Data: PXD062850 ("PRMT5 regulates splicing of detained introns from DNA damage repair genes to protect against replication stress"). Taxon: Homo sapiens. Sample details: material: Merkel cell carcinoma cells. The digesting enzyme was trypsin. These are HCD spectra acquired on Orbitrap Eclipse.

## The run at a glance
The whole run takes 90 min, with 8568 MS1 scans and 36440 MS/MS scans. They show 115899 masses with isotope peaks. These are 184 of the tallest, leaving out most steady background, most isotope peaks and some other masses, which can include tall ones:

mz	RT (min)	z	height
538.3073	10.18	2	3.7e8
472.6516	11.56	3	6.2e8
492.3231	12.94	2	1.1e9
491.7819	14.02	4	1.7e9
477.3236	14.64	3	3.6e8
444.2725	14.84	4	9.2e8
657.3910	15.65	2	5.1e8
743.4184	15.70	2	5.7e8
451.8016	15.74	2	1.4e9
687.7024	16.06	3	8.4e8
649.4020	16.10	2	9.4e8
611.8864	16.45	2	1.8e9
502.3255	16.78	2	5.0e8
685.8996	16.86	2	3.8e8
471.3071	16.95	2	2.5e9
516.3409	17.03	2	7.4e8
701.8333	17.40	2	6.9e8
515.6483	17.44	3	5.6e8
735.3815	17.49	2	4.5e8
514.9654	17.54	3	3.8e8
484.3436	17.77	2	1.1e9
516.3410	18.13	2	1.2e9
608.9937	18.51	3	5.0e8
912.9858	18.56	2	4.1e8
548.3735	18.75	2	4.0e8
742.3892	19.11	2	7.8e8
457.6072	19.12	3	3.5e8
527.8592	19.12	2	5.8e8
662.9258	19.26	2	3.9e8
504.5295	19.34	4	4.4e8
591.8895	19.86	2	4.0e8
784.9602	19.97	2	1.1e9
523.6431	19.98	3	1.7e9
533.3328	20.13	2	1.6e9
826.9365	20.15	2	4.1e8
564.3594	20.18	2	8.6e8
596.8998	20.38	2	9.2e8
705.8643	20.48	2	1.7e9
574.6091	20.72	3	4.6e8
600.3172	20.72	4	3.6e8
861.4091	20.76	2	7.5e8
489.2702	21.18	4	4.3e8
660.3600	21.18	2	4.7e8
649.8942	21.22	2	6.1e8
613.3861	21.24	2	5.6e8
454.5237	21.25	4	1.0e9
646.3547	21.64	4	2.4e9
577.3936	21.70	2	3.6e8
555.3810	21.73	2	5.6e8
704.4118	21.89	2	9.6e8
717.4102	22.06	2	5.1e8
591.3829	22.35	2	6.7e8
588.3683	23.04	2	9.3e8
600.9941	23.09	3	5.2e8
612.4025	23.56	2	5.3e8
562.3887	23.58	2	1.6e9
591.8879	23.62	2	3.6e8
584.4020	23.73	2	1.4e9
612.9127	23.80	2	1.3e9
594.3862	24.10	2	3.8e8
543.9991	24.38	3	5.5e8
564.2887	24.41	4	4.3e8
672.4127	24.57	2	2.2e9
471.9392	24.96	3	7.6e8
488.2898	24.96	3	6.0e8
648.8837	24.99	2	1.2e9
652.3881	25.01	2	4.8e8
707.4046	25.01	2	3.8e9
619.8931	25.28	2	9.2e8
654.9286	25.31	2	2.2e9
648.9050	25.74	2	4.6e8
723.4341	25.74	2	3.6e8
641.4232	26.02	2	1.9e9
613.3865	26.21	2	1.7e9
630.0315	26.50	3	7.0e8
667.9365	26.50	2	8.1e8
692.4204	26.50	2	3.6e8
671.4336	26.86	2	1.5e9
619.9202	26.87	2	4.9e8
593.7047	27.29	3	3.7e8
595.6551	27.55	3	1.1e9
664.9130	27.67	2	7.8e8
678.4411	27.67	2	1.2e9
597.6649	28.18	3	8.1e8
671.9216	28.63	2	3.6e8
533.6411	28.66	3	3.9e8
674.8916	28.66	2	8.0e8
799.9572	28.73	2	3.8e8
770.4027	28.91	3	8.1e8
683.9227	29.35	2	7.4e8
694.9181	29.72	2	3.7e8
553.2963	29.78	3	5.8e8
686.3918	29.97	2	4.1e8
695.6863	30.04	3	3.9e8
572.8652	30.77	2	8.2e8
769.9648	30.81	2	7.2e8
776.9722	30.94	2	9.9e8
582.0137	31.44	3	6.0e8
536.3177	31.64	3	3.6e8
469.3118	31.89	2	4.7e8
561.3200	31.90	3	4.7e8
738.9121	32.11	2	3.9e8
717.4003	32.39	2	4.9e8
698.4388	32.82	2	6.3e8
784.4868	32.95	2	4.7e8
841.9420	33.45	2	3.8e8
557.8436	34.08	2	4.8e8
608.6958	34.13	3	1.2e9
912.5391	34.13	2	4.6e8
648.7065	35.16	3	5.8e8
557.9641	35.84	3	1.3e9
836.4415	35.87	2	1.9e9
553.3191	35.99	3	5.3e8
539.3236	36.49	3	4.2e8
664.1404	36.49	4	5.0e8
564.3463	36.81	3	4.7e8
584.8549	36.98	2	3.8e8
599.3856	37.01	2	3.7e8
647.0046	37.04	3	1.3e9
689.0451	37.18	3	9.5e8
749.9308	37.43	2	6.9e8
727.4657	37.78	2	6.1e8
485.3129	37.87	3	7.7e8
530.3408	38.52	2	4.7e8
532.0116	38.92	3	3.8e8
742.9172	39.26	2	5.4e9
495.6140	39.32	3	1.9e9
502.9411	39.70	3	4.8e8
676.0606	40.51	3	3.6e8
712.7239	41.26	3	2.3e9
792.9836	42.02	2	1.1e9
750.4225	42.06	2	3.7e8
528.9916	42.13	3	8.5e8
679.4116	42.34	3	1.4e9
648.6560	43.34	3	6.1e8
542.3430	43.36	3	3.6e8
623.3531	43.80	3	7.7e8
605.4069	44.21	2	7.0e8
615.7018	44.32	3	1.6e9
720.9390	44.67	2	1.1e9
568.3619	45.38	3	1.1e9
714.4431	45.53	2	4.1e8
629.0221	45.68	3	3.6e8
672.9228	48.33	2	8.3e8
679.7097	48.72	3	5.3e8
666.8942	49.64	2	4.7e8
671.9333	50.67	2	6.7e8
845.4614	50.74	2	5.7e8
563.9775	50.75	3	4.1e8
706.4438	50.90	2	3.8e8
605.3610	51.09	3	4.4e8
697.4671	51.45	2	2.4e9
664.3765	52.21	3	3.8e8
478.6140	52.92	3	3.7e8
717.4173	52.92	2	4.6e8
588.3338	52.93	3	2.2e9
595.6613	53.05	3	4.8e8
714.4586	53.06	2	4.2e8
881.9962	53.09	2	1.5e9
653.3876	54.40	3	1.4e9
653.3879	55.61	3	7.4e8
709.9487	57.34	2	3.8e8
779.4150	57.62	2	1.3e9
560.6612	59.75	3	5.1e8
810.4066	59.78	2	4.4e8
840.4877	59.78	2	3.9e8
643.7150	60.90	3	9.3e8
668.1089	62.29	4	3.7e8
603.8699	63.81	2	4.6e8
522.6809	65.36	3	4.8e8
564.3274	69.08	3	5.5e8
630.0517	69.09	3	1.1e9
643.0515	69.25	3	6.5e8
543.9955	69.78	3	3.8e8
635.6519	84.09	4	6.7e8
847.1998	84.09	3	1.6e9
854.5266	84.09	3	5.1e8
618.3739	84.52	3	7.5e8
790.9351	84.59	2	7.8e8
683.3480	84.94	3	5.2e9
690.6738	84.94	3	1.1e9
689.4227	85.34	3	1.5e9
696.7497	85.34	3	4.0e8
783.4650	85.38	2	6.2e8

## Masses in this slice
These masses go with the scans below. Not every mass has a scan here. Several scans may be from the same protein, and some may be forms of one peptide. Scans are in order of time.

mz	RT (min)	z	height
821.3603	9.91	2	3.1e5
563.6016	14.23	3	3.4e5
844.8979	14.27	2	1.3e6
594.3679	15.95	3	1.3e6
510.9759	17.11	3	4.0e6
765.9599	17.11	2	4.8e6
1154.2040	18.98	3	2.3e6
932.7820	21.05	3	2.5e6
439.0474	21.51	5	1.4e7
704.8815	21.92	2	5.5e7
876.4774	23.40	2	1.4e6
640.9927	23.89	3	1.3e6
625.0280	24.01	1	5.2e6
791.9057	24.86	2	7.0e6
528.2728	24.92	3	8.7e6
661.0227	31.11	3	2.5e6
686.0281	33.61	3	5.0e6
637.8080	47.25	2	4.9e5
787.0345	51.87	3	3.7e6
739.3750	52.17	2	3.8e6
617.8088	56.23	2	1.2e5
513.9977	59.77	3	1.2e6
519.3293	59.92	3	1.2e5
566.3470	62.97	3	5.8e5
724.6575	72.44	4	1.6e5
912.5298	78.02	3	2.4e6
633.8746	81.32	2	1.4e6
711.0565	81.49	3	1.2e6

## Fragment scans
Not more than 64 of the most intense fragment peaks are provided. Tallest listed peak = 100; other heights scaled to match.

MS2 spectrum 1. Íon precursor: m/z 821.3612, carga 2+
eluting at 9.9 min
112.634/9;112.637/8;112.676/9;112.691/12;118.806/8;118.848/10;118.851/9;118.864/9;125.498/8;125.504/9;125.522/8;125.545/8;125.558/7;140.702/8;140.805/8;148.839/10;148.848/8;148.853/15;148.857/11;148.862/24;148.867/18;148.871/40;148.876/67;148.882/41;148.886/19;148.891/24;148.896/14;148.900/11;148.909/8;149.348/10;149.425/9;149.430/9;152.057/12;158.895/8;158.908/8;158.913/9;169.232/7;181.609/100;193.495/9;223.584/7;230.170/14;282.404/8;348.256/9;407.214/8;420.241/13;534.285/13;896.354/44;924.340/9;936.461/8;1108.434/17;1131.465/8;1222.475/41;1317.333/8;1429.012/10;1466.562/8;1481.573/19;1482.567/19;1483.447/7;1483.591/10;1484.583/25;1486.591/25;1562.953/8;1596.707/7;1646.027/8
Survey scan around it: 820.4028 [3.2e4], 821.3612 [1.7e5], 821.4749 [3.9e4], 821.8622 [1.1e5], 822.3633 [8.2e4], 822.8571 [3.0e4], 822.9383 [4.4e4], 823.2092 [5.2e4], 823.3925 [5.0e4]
Identified fragments:
m/z 420.24: b1
m/z 534.29: b2
m/z 896.35: y6
m/z 1108.43: y8
m/z 1222.48: y9
Best hit: (tmtpro)-DNPDLC(cam)QC(cam)C(cam)R, 90%

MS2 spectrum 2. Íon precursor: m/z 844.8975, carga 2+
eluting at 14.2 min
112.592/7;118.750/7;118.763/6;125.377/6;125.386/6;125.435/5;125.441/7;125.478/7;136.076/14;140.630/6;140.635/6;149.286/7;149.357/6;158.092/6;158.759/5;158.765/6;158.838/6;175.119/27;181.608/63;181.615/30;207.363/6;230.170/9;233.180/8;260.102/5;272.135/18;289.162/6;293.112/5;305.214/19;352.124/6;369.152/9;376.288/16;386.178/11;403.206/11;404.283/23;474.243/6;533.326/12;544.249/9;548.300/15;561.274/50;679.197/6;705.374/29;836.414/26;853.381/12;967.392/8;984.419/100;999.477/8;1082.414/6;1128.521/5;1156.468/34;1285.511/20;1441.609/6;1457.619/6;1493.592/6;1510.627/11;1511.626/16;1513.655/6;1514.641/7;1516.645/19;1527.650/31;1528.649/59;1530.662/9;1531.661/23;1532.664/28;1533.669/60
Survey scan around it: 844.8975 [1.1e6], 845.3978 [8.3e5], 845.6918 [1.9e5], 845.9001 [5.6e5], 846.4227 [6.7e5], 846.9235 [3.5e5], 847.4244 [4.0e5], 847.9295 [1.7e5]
Identified fragments:
m/z 136.08: Y immonium
m/z 158.09: y1-NH3
m/z 175.12: y1
m/z 272.14: y2-NH3
m/z 289.16: y2
m/z 293.11: internal YE
m/z 305.21: cleaved tag
m/z 376.29: a1
m/z 386.18: y3-NH3
m/z 403.21: y3
m/z 404.28: b1
m/z 474.24: y4
m/z 533.33: b2
m/z 544.25: y5-NH3
m/z 561.27: y5
m/z 705.37: b4
m/z 836.41: b5
m/z 853.38: y7
m/z 967.39: y8-NH3
m/z 984.42: y8
m/z 999.48: b6
m/z 1082.41: y9-NH3
m/z 1128.52: b7
m/z 1156.47: y10
m/z 1285.51: y11
Best hit: (tmtpro)-VEGDMYESANNR, 99%

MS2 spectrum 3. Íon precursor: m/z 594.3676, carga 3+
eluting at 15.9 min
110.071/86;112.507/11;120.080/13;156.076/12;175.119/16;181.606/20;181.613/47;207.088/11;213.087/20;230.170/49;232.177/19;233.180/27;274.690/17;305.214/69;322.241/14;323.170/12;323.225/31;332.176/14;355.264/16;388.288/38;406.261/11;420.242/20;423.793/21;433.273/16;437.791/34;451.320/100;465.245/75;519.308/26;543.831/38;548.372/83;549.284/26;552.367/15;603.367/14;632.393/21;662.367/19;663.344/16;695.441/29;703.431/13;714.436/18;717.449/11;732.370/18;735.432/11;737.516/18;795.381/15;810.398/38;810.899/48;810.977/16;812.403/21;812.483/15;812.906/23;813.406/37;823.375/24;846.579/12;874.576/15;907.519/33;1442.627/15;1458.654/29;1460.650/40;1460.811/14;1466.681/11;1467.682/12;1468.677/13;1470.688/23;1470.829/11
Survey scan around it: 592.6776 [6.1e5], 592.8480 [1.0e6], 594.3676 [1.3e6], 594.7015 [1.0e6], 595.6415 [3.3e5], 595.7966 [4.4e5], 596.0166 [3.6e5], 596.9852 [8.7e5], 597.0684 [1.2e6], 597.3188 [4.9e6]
Identified fragments:
m/z 110.07: H immonium
m/z 120.08: F immonium
m/z 274.69: y2++
m/z 305.21: cleaved tag
m/z 437.79: b2++
m/z 451.32: y1
m/z 543.83: b4++
m/z 548.37: y2
m/z 695.44: y3
m/z 737.52: b1
m/z 846.58: a2
m/z 874.58: b2
m/z 907.52: y5
Best hit: (tmtpro)-K(tmtpro)HPDFPK(tmtpro), 95%

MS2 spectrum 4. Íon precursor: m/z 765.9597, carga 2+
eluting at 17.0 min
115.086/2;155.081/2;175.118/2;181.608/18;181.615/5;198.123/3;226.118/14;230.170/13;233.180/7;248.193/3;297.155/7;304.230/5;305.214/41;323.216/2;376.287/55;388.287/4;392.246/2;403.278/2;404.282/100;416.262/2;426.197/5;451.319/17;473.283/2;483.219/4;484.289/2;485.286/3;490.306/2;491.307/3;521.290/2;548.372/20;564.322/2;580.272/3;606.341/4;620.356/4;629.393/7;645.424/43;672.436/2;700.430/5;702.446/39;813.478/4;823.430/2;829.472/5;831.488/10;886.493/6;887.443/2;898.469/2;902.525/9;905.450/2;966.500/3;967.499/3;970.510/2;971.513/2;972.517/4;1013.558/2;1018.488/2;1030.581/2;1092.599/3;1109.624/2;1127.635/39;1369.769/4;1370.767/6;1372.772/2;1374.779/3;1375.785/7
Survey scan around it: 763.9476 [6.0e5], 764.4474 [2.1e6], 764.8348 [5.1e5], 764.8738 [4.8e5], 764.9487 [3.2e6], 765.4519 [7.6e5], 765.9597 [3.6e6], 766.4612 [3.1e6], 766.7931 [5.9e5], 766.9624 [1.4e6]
Identified fragments:
m/z 155.08: internal GP
m/z 198.12: internal PQ-CO
m/z 226.12: internal PQ
m/z 297.16: internal PQA
m/z 305.21: cleaved tag
m/z 376.29: a1
m/z 404.28: b1
m/z 426.20: internal PQAE
m/z 451.32: y1
m/z 483.22: internal PQAEG
m/z 548.37: y2
m/z 564.32: y8++
m/z 580.27: internal PQAEGP
m/z 629.39: b3
m/z 645.42: y3
m/z 672.44: a4
m/z 700.43: b4
m/z 702.45: y4
m/z 813.48: y5-H2O
m/z 829.47: b5
m/z 831.49: y5
m/z 886.49: b6
m/z 902.53: y6
m/z 1013.56: y7-NH3
m/z 1030.58: y7
m/z 1109.62: y8-H2O
m/z 1127.64: y8
Best hit: (tmtpro)-VPQAEGPPK(tmtpro), 99%

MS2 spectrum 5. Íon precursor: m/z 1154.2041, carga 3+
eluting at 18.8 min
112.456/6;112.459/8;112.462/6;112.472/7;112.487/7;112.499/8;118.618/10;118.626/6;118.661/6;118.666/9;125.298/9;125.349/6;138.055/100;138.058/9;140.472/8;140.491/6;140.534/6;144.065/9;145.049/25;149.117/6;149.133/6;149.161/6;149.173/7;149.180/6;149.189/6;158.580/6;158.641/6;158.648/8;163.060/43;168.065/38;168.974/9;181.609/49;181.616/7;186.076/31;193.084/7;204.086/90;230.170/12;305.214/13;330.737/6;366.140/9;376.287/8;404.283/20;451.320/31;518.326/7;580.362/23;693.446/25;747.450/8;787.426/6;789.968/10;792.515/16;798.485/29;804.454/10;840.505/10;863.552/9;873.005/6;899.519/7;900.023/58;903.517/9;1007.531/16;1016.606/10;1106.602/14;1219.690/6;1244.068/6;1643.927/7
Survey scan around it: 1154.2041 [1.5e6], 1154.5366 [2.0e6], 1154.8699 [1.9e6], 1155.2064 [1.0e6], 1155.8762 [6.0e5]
Identified fragments:
m/z 138.06: oxonium HexNAc fragment
m/z 144.07: oxonium HexNAc fragment
m/z 168.07: oxonium HexNAc-2H2O
m/z 186.08: oxonium HexNAc-H2O
m/z 204.09: oxonium HexNAc
m/z 305.21: cleaved tag
m/z 366.14: oxonium HexHexNAc
m/z 376.29: a1
m/z 404.28: b1
m/z 451.32: y1
m/z 518.33: b2
m/z 580.36: y2
m/z 693.45: y3
m/z 787.43: b5-NH3
m/z 792.52: y4
m/z 798.49: Y0++
m/z 804.45: b5
m/z 863.55: y5
m/z 900.02: Y1++
m/z 903.52: b6
m/z 1016.61: b7
Best hit: (tmtpro)-VN(HexNAc2Hex9)NTAVIEK(tmtpro), 90%

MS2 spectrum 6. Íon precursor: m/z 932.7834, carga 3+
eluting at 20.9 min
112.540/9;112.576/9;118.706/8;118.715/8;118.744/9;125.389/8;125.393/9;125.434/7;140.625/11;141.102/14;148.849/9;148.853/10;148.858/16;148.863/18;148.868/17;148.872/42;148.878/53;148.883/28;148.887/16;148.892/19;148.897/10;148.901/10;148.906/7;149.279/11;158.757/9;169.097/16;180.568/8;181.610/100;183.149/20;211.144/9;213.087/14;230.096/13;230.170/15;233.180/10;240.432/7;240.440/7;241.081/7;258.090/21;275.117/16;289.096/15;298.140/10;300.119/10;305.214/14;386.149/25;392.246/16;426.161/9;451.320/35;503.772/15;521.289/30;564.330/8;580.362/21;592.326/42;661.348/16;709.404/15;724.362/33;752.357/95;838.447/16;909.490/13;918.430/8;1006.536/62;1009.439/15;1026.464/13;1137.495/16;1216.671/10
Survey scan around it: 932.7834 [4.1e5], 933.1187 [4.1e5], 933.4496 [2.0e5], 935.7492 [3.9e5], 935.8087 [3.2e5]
Identified fragments:
m/z 298.14: internal PAE
m/z 300.12: internal PDS
m/z 305.21: cleaved tag
m/z 386.15: internal PC(cam)Q
m/z 392.25: b1
m/z 451.32: y1
m/z 503.77: y6++
m/z 521.29: b2
m/z 564.33: a3
m/z 580.36: y2
m/z 592.33: b3
m/z 709.40: y3
m/z 724.36: a4
m/z 752.36: b4
m/z 838.45: y4
m/z 909.49: y5
m/z 1006.54: y6
m/z 1009.44: b6
m/z 1137.50: b7
m/z 1216.67: y8
Best hit: (tmtpro)-SEAC(cam)PC(cam)QPDSGSPLPAEEEK(tmtpro), 99%

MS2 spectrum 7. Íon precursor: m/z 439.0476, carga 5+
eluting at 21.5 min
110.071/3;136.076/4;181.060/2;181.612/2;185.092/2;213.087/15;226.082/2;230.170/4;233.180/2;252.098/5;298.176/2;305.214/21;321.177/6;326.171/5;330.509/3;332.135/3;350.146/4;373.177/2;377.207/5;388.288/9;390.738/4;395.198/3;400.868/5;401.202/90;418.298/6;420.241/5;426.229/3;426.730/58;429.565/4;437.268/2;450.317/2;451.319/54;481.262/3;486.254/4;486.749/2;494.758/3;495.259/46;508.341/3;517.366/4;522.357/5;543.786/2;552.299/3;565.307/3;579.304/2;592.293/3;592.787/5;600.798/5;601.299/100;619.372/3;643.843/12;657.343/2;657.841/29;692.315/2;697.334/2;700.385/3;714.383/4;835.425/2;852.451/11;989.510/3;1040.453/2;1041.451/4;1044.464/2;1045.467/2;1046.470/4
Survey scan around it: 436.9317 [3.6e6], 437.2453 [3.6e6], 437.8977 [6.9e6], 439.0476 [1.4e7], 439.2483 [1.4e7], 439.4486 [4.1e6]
Identified fragments:
m/z 110.07: H immonium
m/z 185.09: internal PD-CO
m/z 213.09: internal PD
m/z 305.21: cleaved tag
m/z 326.17: internal PDL
m/z 330.51: b5+++
m/z 350.15: internal DHP
m/z 401.20: b7+++
m/z 426.73: b4++
m/z 451.32: y1
m/z 486.25: b5-H2O++
m/z 486.75: b5-NH3++
m/z 495.26: b5++
m/z 522.36: y2
m/z 543.79: b6++
m/z 592.29: b7-H2O++
m/z 592.79: b7-NH3++
m/z 601.30: b7++
m/z 619.37: y3-NH3
m/z 657.84: b8++
m/z 714.38: b9++
m/z 852.45: b4
m/z 989.51: b5
Best hit: (tmtpro)-FREDHPDLIQNAK(tmtpro), 99%

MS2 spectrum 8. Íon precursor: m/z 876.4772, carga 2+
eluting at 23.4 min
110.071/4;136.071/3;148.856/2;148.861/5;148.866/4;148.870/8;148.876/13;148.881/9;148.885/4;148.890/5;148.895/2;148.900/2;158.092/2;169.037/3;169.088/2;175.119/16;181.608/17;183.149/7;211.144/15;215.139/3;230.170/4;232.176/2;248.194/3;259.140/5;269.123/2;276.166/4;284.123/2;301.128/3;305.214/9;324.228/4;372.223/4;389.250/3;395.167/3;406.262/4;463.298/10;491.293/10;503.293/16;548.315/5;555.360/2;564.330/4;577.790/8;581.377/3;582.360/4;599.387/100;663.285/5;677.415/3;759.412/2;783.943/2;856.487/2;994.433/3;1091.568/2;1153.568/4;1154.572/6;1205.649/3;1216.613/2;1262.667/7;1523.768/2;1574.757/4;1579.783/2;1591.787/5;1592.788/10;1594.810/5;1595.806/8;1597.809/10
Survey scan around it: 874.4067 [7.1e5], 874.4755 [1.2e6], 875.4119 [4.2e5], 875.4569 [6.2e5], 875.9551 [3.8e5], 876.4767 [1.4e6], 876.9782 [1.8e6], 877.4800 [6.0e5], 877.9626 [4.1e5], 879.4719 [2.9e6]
Identified fragments:
m/z 110.07: H immonium
m/z 158.09: y1-NH3
m/z 175.12: y1
m/z 183.15: internal PI-CO
m/z 211.14: internal PI
m/z 215.14: internal IT
m/z 259.14: y2-NH3
m/z 269.12: internal GPN
m/z 276.17: y2
m/z 284.12: internal ADP
m/z 305.21: cleaved tag
m/z 324.23: internal PII
m/z 372.22: y3-NH3
m/z 389.25: y3
m/z 395.17: internal HAAD
m/z 463.30: a1
m/z 491.29: b1
m/z 548.32: b2
m/z 581.38: y5-H2O
m/z 582.36: y5-NH3
m/z 599.39: y5
m/z 759.41: b4
m/z 856.49: y8
m/z 1153.57: b8
Best hit: (tmtpro)-WGPNHAADPIITR, 99%

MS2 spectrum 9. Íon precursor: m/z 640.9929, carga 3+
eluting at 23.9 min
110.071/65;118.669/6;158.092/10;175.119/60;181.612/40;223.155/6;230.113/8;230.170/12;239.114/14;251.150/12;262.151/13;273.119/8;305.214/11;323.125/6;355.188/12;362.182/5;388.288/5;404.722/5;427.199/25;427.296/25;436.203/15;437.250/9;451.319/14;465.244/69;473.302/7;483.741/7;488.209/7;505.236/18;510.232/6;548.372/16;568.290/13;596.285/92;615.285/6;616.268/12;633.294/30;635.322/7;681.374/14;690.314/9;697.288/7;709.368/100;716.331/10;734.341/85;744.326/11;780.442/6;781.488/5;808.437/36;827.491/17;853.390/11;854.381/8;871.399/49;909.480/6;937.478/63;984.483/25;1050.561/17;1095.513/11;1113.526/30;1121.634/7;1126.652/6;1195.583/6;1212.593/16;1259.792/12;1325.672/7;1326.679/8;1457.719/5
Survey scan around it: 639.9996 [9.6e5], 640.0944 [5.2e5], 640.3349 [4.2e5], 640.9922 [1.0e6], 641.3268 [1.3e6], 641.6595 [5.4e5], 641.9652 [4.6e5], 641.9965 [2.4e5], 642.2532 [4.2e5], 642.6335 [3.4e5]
Identified fragments:
m/z 110.07: H immonium
m/z 158.09: y1-NH3
m/z 175.12: y1
m/z 223.16: internal LH-CO
m/z 230.11: internal TQ
m/z 239.11: internal HT
m/z 251.15: internal LH
m/z 273.12: y2-NH3
m/z 305.21: cleaved tag
m/z 427.20: y7-H2O++
m/z 436.20: y7++
m/z 437.25: a1
m/z 465.24: b1
m/z 483.74: y8-H2O++
m/z 488.21: y4-NH3
m/z 505.24: y4
m/z 568.29: a2
m/z 596.29: b2
m/z 615.29: y5-H2O
m/z 616.27: y5-NH3
m/z 633.29: y5
m/z 681.37: a3
m/z 709.37: b3
m/z 716.33: y6-H2O
m/z 734.34: y6
m/z 780.44: a4
m/z 808.44: b4
m/z 853.39: y7-H2O
m/z 854.38: y7-NH3
m/z 871.40: y7
m/z 909.48: a5
m/z 937.48: b5
m/z 984.48: y8
m/z 1050.56: b6
m/z 1095.51: y9-H2O
m/z 1113.53: y9
m/z 1212.59: y10
m/z 1325.67: y11
m/z 1326.68: y11 isotope
Best hit: (tmtpro)-C(cam)MLVELHTQSQDR, 99%

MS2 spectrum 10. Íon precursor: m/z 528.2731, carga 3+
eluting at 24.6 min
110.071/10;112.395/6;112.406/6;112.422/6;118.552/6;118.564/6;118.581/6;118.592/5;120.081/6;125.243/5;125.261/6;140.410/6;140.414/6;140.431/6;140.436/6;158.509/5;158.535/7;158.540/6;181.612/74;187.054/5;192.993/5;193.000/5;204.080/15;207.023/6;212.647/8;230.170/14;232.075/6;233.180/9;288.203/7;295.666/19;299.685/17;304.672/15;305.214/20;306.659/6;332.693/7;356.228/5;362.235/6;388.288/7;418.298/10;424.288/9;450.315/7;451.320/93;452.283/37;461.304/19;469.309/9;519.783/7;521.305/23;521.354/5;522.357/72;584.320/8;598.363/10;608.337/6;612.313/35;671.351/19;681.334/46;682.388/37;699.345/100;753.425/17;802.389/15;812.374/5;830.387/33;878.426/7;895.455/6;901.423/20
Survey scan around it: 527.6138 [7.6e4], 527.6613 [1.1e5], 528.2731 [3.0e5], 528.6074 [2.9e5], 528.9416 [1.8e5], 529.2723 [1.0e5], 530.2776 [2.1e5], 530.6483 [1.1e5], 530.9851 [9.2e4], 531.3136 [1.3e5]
Identified fragments:
m/z 120.08: F immonium
m/z 204.08: internal AC(cam)-CO
m/z 232.08: internal AC(cam)
m/z 305.21: cleaved tag
m/z 424.29: a1
m/z 451.32: y1
m/z 452.28: b1
m/z 522.36: y2
m/z 584.32: a2
m/z 612.31: b2
m/z 671.35: a3
m/z 681.33: b3-H2O
m/z 682.39: y3
m/z 699.35: b3
m/z 753.43: y4
m/z 802.39: a4
m/z 812.37: b4-H2O
m/z 830.39: b4
m/z 901.42: b5
Best hit: (tmtpro)-FC(cam)SMAC(cam)AK(tmtpro), 99%

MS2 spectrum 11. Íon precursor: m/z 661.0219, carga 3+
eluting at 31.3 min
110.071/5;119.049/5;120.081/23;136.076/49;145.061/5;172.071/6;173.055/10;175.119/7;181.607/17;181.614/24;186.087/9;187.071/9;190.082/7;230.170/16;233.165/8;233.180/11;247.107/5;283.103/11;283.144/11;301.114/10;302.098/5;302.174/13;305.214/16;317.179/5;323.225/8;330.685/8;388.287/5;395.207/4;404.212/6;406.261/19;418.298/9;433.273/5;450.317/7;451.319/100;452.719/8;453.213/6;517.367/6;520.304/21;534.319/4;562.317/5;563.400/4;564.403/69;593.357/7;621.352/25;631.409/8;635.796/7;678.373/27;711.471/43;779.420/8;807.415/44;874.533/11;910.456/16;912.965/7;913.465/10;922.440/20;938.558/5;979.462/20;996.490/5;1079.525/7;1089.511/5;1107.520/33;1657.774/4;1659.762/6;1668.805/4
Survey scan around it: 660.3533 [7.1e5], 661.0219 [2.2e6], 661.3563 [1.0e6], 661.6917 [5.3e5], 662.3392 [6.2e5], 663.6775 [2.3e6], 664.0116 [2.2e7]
Identified fragments:
m/z 120.08: F immonium
m/z 136.08: Y immonium
m/z 145.06: internal DG-CO
m/z 173.06: internal DG
m/z 186.09: internal GQ
m/z 187.07: internal GE
m/z 301.11: internal DGQ
m/z 302.10: internal GED
m/z 305.21: cleaved tag
m/z 406.26: b1
m/z 451.32: y1
m/z 520.30: b2
m/z 564.40: y2
m/z 593.36: a3
m/z 621.35: b3
m/z 678.37: b4
m/z 711.47: y3
m/z 779.42: a5
m/z 807.42: b5
m/z 874.53: y4
m/z 922.44: b6
m/z 979.46: b7
m/z 1079.53: a8
m/z 1089.51: b8-H2O
m/z 1107.52: b8
Best hit: (tmtpro)-TNTGEDGQYFLK(tmtpro), 99%

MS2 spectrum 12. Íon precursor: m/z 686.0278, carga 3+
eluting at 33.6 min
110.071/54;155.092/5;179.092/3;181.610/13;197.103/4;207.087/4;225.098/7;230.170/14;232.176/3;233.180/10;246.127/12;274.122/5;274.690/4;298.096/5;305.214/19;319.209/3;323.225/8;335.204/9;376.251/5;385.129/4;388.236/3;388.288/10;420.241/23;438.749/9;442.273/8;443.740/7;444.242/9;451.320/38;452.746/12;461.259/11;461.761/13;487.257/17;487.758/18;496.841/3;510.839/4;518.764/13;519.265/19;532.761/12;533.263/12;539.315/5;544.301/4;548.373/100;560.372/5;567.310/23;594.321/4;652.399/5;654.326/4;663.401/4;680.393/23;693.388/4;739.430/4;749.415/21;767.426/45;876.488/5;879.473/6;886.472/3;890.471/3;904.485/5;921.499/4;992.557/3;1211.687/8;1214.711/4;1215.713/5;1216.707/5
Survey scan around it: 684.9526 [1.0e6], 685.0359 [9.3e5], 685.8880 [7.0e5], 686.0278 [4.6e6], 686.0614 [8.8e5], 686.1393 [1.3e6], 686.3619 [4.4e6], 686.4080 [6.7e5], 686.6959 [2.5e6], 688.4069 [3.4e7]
Identified fragments:
m/z 110.07: H immonium
m/z 197.10: internal SH-CO
m/z 207.09: internal SH-H2O
m/z 225.10: internal SH
m/z 246.13: internal C(cam)L-CO
m/z 274.12: internal C(cam)L
m/z 274.69: y2++
m/z 298.10: internal HC(cam)
m/z 305.21: cleaved tag
m/z 385.13: internal SHC(cam)
m/z 420.24: b1
m/z 443.74: b5-H2O++
m/z 451.32: y1
m/z 452.75: b5++
m/z 532.76: b6++
m/z 533.26: b6++ isotope
m/z 539.32: a2
m/z 548.37: y2
m/z 567.31: b2
m/z 652.40: a3
m/z 663.40: y3
m/z 680.39: b3
m/z 739.43: a4
m/z 749.42: b4-H2O
m/z 767.43: b4
m/z 876.49: a5
m/z 879.47: y5
m/z 886.47: b5-H2O
m/z 904.49: b5
m/z 992.56: y6
Best hit: (tmtpro)-DFLSHC(cam)LESDPK(tmtpro), 99%

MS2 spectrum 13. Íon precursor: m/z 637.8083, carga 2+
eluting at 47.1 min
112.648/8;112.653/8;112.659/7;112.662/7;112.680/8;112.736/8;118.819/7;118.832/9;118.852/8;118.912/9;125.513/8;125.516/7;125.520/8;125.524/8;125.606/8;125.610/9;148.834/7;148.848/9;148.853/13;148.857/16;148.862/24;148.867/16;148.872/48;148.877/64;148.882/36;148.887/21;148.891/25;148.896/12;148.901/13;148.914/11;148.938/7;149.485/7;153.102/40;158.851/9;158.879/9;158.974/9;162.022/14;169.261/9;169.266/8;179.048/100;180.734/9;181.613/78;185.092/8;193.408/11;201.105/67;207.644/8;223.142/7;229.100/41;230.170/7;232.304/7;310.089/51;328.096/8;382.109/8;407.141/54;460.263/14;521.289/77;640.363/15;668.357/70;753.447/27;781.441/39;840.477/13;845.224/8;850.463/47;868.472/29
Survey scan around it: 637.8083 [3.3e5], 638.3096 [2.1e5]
Identified fragments:
m/z 179.05: y1
m/z 310.09: y2
m/z 407.14: y3
m/z 521.29: b2
m/z 640.36: a3
m/z 668.36: b3
m/z 753.45: a4
m/z 781.44: b4
m/z 840.48: a5
m/z 850.46: b5-H2O
m/z 868.47: b5
Best hit: (tmtpro)-TDFLSPMC(cam), 99%

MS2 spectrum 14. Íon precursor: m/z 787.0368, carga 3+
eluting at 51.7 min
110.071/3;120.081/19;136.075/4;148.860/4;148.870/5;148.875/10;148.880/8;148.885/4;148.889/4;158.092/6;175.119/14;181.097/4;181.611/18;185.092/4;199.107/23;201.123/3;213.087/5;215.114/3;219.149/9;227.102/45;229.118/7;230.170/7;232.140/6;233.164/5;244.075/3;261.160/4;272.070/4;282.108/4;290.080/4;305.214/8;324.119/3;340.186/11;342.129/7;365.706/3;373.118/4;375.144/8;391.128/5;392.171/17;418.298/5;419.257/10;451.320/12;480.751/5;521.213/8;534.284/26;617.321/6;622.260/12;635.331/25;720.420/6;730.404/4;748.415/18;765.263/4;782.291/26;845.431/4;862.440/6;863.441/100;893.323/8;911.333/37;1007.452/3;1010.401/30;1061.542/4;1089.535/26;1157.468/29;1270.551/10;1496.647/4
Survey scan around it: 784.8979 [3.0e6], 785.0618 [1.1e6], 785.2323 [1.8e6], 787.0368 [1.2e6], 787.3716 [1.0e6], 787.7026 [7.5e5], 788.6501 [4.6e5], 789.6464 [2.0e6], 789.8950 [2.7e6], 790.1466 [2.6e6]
Identified fragments:
m/z 120.08: F immonium
m/z 158.09: y1-NH3
m/z 175.12: y1
m/z 185.09: internal DP-CO
m/z 199.11: internal PE-CO
m/z 201.12: internal LD-CO
m/z 213.09: internal DP
m/z 215.11: y2-NH3
m/z 227.10: internal PE
m/z 229.12: internal LD
m/z 232.14: y2
m/z 233.16: internal LF-CO
m/z 261.16: internal LF
m/z 272.07: internal EC(cam)-H2O
m/z 290.08: internal EC(cam)
m/z 305.21: cleaved tag
m/z 324.12: internal DPE-H2O
m/z 340.19: internal PEL
m/z 342.13: internal DPE
m/z 373.12: internal EC(cam)T-H2O
m/z 375.14: y3-NH3
m/z 391.13: internal EC(cam)T
m/z 392.17: y3
m/z 419.26: b1
m/z 521.21: y4
m/z 534.28: b2
m/z 617.32: b3-H2O
m/z 622.26: y5
m/z 635.33: b3
m/z 720.42: a4
m/z 730.40: b4-H2O
m/z 748.42: b4
m/z 765.26: y6-NH3
m/z 782.29: y6
m/z 845.43: b5-H2O
m/z 863.44: b5
m/z 893.32: y7-H2O
m/z 911.33: y7
m/z 1010.40: y8
m/z 1061.54: a7
m/z 1089.54: b7
m/z 1157.47: y9
m/z 1270.55: y10
m/z 1496.65: y12
Best hit: (tmtpro)-NDTLDPELFVEC(cam)TEC(cam)GR, 99%

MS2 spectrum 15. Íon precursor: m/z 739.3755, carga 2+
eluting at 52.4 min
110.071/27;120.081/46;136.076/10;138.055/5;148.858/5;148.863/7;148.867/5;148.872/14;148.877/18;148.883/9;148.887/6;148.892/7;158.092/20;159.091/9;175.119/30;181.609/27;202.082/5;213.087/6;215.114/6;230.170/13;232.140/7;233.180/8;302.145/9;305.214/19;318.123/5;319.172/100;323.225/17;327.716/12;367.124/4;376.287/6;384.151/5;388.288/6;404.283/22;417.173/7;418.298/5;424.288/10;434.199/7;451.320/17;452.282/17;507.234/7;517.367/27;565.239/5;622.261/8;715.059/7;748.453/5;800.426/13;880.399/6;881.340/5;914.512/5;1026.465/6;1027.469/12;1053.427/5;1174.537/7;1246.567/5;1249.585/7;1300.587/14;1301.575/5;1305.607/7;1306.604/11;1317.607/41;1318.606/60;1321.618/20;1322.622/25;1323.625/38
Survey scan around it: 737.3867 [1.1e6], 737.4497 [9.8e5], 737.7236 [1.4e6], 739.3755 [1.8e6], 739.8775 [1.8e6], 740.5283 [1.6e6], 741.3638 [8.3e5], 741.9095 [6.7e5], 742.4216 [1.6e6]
Identified fragments:
m/z 120.08: F immonium
m/z 158.09: y1-NH3
m/z 175.12: y1
m/z 215.11: y2-NH3
m/z 232.14: y2
m/z 302.15: y3-NH3
m/z 305.21: cleaved tag
m/z 319.17: y3
m/z 417.17: y4-NH3
m/z 424.29: a1
m/z 434.20: y4
m/z 452.28: b1
m/z 565.24: y5
m/z 800.43: b4
m/z 1026.47: y9
Best hit: (tmtpro)-FFSNLMDSGR, 99%

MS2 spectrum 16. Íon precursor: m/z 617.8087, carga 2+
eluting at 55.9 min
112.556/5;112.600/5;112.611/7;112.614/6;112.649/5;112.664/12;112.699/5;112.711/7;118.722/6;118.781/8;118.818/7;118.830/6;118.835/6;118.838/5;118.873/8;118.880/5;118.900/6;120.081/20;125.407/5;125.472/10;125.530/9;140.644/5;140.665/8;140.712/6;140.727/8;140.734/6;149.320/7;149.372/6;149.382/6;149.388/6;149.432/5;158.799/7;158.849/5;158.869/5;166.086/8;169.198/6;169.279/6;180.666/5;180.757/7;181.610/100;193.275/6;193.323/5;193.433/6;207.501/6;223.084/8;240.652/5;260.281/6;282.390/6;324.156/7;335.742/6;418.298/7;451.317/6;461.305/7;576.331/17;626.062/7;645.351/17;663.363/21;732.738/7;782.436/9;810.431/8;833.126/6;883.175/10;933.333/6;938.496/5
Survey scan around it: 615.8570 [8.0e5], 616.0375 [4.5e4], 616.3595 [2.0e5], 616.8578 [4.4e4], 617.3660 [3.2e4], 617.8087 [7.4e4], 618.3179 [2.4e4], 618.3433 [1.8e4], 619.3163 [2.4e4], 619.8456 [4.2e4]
Identified fragments: nothing assigned
Best hit: none found

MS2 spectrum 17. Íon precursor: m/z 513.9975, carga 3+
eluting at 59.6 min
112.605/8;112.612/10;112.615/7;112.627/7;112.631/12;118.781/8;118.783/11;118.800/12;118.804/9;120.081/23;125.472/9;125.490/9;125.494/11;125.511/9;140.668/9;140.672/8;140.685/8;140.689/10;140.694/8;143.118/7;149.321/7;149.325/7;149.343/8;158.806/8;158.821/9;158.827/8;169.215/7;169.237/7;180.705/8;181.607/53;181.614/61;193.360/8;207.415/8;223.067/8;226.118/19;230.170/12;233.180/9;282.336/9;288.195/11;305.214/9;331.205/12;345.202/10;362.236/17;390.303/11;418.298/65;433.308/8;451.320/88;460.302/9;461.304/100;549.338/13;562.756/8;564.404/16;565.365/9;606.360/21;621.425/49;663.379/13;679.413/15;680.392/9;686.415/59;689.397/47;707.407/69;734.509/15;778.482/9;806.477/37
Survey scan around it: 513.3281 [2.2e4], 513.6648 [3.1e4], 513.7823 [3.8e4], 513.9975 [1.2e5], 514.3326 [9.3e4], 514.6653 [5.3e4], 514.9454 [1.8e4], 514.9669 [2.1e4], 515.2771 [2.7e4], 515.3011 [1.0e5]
Identified fragments:
m/z 305.21: cleaved tag
m/z 390.30: a1
m/z 418.30: b1
m/z 433.31: y1-H2O
m/z 451.32: y1
m/z 549.34: b2
m/z 564.40: y2
m/z 606.36: b3
m/z 621.43: y3
m/z 679.41: a4
m/z 689.40: b4-H2O
m/z 707.41: b4
m/z 734.51: y4
m/z 778.48: a5
m/z 806.48: b5
Best hit: (tmtpro)-IMGTVLGIK(tmtpro), 99%

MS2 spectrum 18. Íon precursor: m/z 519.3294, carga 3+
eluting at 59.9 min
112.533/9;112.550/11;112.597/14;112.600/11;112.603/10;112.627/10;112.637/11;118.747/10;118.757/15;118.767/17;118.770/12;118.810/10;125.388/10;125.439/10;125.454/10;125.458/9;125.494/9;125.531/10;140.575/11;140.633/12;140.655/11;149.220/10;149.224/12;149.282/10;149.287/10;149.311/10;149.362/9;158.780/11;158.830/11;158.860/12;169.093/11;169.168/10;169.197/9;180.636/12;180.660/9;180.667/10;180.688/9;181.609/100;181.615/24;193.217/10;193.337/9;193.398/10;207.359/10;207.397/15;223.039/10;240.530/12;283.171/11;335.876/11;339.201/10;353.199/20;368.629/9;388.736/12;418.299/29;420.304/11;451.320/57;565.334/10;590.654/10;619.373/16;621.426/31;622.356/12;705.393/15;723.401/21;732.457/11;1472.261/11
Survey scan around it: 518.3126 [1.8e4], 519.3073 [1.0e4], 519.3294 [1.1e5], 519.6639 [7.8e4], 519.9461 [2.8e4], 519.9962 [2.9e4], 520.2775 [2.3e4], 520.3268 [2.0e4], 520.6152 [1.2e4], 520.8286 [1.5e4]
Relative to scan 17, the neutral mass is about 16.00 Da heavier. Recurring here: that scan's b1, y1 and y3. Shifted by that mass: that scan's b2 to 565.33, b3 to 622.36, b4 to 723.40.
Identified fragments:
m/z 418.30: b1
m/z 451.32: y1
m/z 565.33: b2
m/z 621.43: y3
m/z 622.36: b3
m/z 705.39: b4-H2O
m/z 723.40: b4
Best hit: (tmtpro)-IM(ox)GTVLGIK(tmtpro), 99%

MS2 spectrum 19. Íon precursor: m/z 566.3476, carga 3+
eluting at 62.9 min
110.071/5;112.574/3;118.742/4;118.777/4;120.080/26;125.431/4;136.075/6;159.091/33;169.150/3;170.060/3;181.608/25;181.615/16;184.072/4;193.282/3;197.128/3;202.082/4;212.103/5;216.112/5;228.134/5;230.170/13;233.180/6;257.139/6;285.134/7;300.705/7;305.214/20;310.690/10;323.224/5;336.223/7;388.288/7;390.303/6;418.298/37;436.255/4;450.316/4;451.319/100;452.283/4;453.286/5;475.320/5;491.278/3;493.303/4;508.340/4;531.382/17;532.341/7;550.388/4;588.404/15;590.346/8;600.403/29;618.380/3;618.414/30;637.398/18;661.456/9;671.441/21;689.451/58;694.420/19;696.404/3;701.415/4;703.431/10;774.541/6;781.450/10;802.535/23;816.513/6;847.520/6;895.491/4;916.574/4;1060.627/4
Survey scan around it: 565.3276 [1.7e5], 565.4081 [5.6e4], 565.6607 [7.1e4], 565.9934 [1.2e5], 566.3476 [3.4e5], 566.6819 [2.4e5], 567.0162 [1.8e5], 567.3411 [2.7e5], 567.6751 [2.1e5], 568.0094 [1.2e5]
Identified fragments:
m/z 159.09: W immonium
m/z 184.07: internal NS-H2O
m/z 202.08: internal NS
m/z 228.13: internal LN
m/z 305.21: cleaved tag
m/z 310.69: y2-NH3++
m/z 390.30: a1
m/z 418.30: b1
m/z 451.32: y1
m/z 531.38: b2
m/z 600.40: b3-H2O
m/z 618.41: b3
m/z 637.40: y2
m/z 661.46: a4
m/z 671.44: b4-H2O
m/z 689.45: b4
m/z 694.42: y3
m/z 774.54: a5
m/z 781.45: y4
m/z 802.54: b5
m/z 895.49: y5
m/z 916.57: b6
m/z 1060.63: b8
Best hit: (tmtpro)-LLSALNSGWK(tmtpro), 99%

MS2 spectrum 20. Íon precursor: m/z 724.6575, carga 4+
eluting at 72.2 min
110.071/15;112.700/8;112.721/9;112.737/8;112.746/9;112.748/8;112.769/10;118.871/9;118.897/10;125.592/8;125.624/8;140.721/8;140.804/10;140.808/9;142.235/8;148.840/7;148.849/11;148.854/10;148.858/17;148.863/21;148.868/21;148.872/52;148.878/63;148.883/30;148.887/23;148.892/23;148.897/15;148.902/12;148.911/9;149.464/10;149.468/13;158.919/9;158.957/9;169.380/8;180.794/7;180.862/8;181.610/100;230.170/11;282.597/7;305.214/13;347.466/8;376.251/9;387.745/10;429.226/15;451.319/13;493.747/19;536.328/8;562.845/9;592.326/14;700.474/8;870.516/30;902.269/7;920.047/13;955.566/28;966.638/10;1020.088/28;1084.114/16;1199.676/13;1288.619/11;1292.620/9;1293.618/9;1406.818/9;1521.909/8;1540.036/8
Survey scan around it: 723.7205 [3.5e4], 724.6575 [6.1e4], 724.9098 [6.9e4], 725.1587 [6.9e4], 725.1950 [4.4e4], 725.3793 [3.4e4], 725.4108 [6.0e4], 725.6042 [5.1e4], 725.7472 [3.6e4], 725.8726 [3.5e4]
Identified fragments:
m/z 110.07: H immonium
m/z 305.21: cleaved tag
m/z 429.23: b5++
m/z 493.75: b6++
m/z 592.33: b3
m/z 700.47: y6
m/z 870.52: y15++
m/z 920.05: y16++
m/z 955.57: y17++
m/z 1020.09: y18++
m/z 1084.11: y19++
m/z 1199.68: y10
Best hit: (tmtpro)-DATHQEAVSALLRPC(cam)LELSLLVR, 90%

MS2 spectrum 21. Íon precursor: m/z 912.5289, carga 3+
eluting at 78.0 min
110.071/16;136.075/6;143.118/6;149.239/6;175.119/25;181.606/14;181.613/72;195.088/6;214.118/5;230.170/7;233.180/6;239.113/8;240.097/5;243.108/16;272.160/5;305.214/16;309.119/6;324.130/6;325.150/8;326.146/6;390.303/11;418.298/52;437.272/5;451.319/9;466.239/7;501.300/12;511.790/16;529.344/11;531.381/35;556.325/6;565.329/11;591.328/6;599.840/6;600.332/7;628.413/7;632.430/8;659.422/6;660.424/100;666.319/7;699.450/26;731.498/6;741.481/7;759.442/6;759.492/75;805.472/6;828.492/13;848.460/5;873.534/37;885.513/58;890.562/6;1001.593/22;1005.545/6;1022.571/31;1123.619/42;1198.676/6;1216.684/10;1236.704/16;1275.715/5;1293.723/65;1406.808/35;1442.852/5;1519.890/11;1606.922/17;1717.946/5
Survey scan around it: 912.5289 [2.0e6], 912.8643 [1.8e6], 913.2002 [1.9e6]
Identified fragments:
m/z 110.07: H immonium
m/z 175.12: y1
m/z 195.09: internal HG
m/z 214.12: internal VN
m/z 239.11: internal TH
m/z 243.11: internal NQ
m/z 272.16: internal GLT
m/z 305.21: cleaved tag
m/z 324.13: internal HGE
m/z 390.30: a1
m/z 418.30: b1
m/z 511.79: y9++
m/z 529.34: y4
m/z 531.38: b2
m/z 628.41: y5
m/z 632.43: a3
m/z 660.42: b3
m/z 699.45: y6
m/z 731.50: a4
m/z 741.48: b4-H2O
m/z 759.49: b4
m/z 828.49: y7
m/z 873.53: b5
m/z 885.51: y8
m/z 1001.59: b6
m/z 1005.55: y9-NH3
m/z 1022.57: y9
m/z 1123.62: y10
m/z 1198.68: b8-H2O
m/z 1216.68: b8
m/z 1236.70: y11
m/z 1275.72: y12-H2O
m/z 1293.72: y12
m/z 1406.81: y13
m/z 1442.85: b10
m/z 1519.89: y14
m/z 1606.92: y15
m/z 1717.95: y16-NH3
Best hit: (tmtpro)-LLEVNQQSLLGLTHGEAVQLLR, 99%

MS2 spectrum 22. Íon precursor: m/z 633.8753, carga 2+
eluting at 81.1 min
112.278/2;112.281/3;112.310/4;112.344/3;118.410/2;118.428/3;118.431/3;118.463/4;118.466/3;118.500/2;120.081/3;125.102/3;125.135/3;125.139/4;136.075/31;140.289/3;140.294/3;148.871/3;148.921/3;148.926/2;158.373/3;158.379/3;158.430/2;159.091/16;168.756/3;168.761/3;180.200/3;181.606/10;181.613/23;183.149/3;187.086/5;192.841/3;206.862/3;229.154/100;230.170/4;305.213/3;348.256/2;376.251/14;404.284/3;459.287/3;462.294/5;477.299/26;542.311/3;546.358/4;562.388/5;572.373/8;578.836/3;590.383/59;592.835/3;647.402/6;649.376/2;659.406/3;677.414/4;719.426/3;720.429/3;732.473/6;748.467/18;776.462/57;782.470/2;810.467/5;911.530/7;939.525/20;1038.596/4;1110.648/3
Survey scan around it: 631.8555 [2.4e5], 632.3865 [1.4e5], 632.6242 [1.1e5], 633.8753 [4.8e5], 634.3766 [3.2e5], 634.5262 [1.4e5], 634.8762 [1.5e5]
Identified fragments:
m/z 136.08: Y immonium
m/z 159.09: W immonium
m/z 229.15: y2
m/z 305.21: cleaved tag
m/z 348.26: a1
m/z 376.25: b1
m/z 459.29: b2-H2O
m/z 477.30: b2
m/z 562.39: a3
m/z 572.37: b3-H2O
m/z 590.38: b3
m/z 748.47: a4
m/z 776.46: b4
m/z 911.53: a5
m/z 939.53: b5
m/z 1038.60: b6
Best hit: (tmtpro)-ATLWYVPL, 98%

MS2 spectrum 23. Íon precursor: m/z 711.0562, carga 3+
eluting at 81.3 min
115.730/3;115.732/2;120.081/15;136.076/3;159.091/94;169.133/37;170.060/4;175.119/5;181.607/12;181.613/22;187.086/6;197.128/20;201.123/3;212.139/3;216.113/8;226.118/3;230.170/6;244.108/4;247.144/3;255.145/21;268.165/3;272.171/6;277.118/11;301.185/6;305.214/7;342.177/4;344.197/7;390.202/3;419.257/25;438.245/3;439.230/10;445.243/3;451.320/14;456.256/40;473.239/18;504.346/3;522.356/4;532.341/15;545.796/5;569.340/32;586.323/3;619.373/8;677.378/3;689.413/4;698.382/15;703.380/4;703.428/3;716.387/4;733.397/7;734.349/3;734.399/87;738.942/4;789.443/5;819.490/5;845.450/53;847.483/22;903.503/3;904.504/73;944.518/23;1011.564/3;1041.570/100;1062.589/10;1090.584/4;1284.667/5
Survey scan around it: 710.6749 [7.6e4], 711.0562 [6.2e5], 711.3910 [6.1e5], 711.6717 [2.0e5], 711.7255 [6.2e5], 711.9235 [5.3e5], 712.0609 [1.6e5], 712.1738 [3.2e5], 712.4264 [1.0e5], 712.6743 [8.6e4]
Identified fragments:
m/z 120.08: F immonium
m/z 159.09: W immonium
m/z 169.13: internal PV-CO
m/z 175.12: y1
m/z 197.13: internal PV
m/z 201.12: internal LS
m/z 216.11: internal GW-CO
m/z 244.11: internal GW
m/z 247.14: internal VF
m/z 255.15: y2-NH3
m/z 272.17: y2
m/z 277.12: internal FE
m/z 305.21: cleaved tag
m/z 342.18: y3-NH3
m/z 344.20: internal PVF
m/z 390.20: internal FEI
m/z 419.26: b1
m/z 438.25: y4-H2O
m/z 439.23: y4-NH3
m/z 456.26: y4
m/z 473.24: internal PVFE
m/z 504.35: a2
m/z 532.34: b2
m/z 569.34: y5
m/z 586.32: internal PVFEI
m/z 619.37: b3
m/z 698.38: y6
m/z 716.39: b4-H2O
m/z 734.40: b4
m/z 819.49: a5
m/z 845.45: y7
m/z 847.48: b5
m/z 904.50: b6
m/z 944.52: y8
m/z 1041.57: y9
m/z 1062.59: a7
m/z 1090.58: b7
m/z 1284.67: y11
Best hit: (tmtpro)-NLSDIGWPVFEIPSPR, 99%

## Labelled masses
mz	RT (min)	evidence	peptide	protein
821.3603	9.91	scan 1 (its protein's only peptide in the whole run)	(tmtpro)-DNPDLC(cam)QC(cam)C(cam)R	NCR3LG1 (rests on one peptide)
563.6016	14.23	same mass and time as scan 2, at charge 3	(tmtpro)-VEGDMYESANNR	EP300
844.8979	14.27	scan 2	(tmtpro)-VEGDMYESANNR	EP300
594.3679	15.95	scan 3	(tmtpro)-K(tmtpro)HPDFPK(tmtpro)	UBTF
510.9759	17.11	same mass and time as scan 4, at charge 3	(tmtpro)-VPQAEGPPK(tmtpro)	SCRIB
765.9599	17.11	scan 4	(tmtpro)-VPQAEGPPK(tmtpro)	SCRIB
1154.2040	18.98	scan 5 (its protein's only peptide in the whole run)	(tmtpro)-VN(HexNAc2Hex9)NTAVIEK(tmtpro)	TMEM245 (rests on one peptide)
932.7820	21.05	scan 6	(tmtpro)-SEAC(cam)PC(cam)QPDSGSPLPAEEEK(tmtpro)	SCRIB
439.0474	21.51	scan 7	(tmtpro)-FREDHPDLIQNAK(tmtpro)	UBTF
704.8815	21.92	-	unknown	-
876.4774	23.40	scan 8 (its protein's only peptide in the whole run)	(tmtpro)-WGPNHAADPIITR	NUDT9 (rests on one peptide)
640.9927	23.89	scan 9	(tmtpro)-C(cam)MLVELHTQSQDR	EP300
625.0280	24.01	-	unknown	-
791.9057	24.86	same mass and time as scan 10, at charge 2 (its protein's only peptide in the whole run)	(tmtpro)-FC(cam)SMAC(cam)AK(tmtpro)	PHC2 (rests on one peptide)
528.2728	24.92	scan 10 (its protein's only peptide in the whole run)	(tmtpro)-FC(cam)SMAC(cam)AK(tmtpro)	PHC2 (rests on one peptide)
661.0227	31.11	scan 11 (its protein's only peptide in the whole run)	(tmtpro)-TNTGEDGQYFLK(tmtpro)	NOVA1 (rests on one peptide)
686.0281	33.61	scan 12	(tmtpro)-DFLSHC(cam)LESDPK(tmtpro)	MAP3K4
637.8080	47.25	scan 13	(tmtpro)-TDFLSPMC(cam)	ACOT7
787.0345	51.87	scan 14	(tmtpro)-NDTLDPELFVEC(cam)TEC(cam)GR	EP300
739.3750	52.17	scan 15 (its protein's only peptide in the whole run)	(tmtpro)-FFSNLMDSGR	PGM5 (rests on one peptide)
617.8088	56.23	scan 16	unknown	-
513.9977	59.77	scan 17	(tmtpro)-IMGTVLGIK(tmtpro)	MAP3K4
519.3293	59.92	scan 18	(tmtpro)-IM(ox)GTVLGIK(tmtpro)	MAP3K4
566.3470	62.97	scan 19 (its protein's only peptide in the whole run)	(tmtpro)-LLSALNSGWK(tmtpro)	PLEKHM2 (rests on one peptide)
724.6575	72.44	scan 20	(tmtpro)-DATHQEAVSALLRPC(cam)LELSLLVR	SCRIB
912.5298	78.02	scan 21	(tmtpro)-LLEVNQQSLLGLTHGEAVQLLR	SCRIB
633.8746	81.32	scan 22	(tmtpro)-ATLWYVPL	ACOT7
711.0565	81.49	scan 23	(tmtpro)-NLSDIGWPVFEIPSPR	MAP3K4

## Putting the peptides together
- Scans 2, 9 and 14: 3 peptides of Histone acetyltransferase p300 (EP300, Q09472). These scans cover residues 615-626, 1236-1252 and 1653-1665 of its 2414 residues.
- Scans 3 and 7: 2 peptides of Nucleolar transcription factor 1 (UBTF, P17480). These scans cover residues 107-113 and 179-191 of its 764 residues.
- Scans 4, 6, 20 and 21: 4 peptides of Protein scribble homolog (SCRIB, Q14160). These scans cover residues 493-512, 1068-1090, 1157-1178 and 1367-1375 of its 1655 residues.
- Scans 12, 17, 18 and 23: 3 peptides of Mitogen-activated protein kinase kinase kinase 4 (MAP3K4, Q9Y6R4). These scans cover residues 409-433 and 1576-1587 of its 1608 residues.
- Scans 13 and 22: 2 peptides of Cytosolic acyl coenzyme A thioester hydrolase (ACOT7, O00154). These scans cover residues 110-117 and 158-165 of its 380 residues.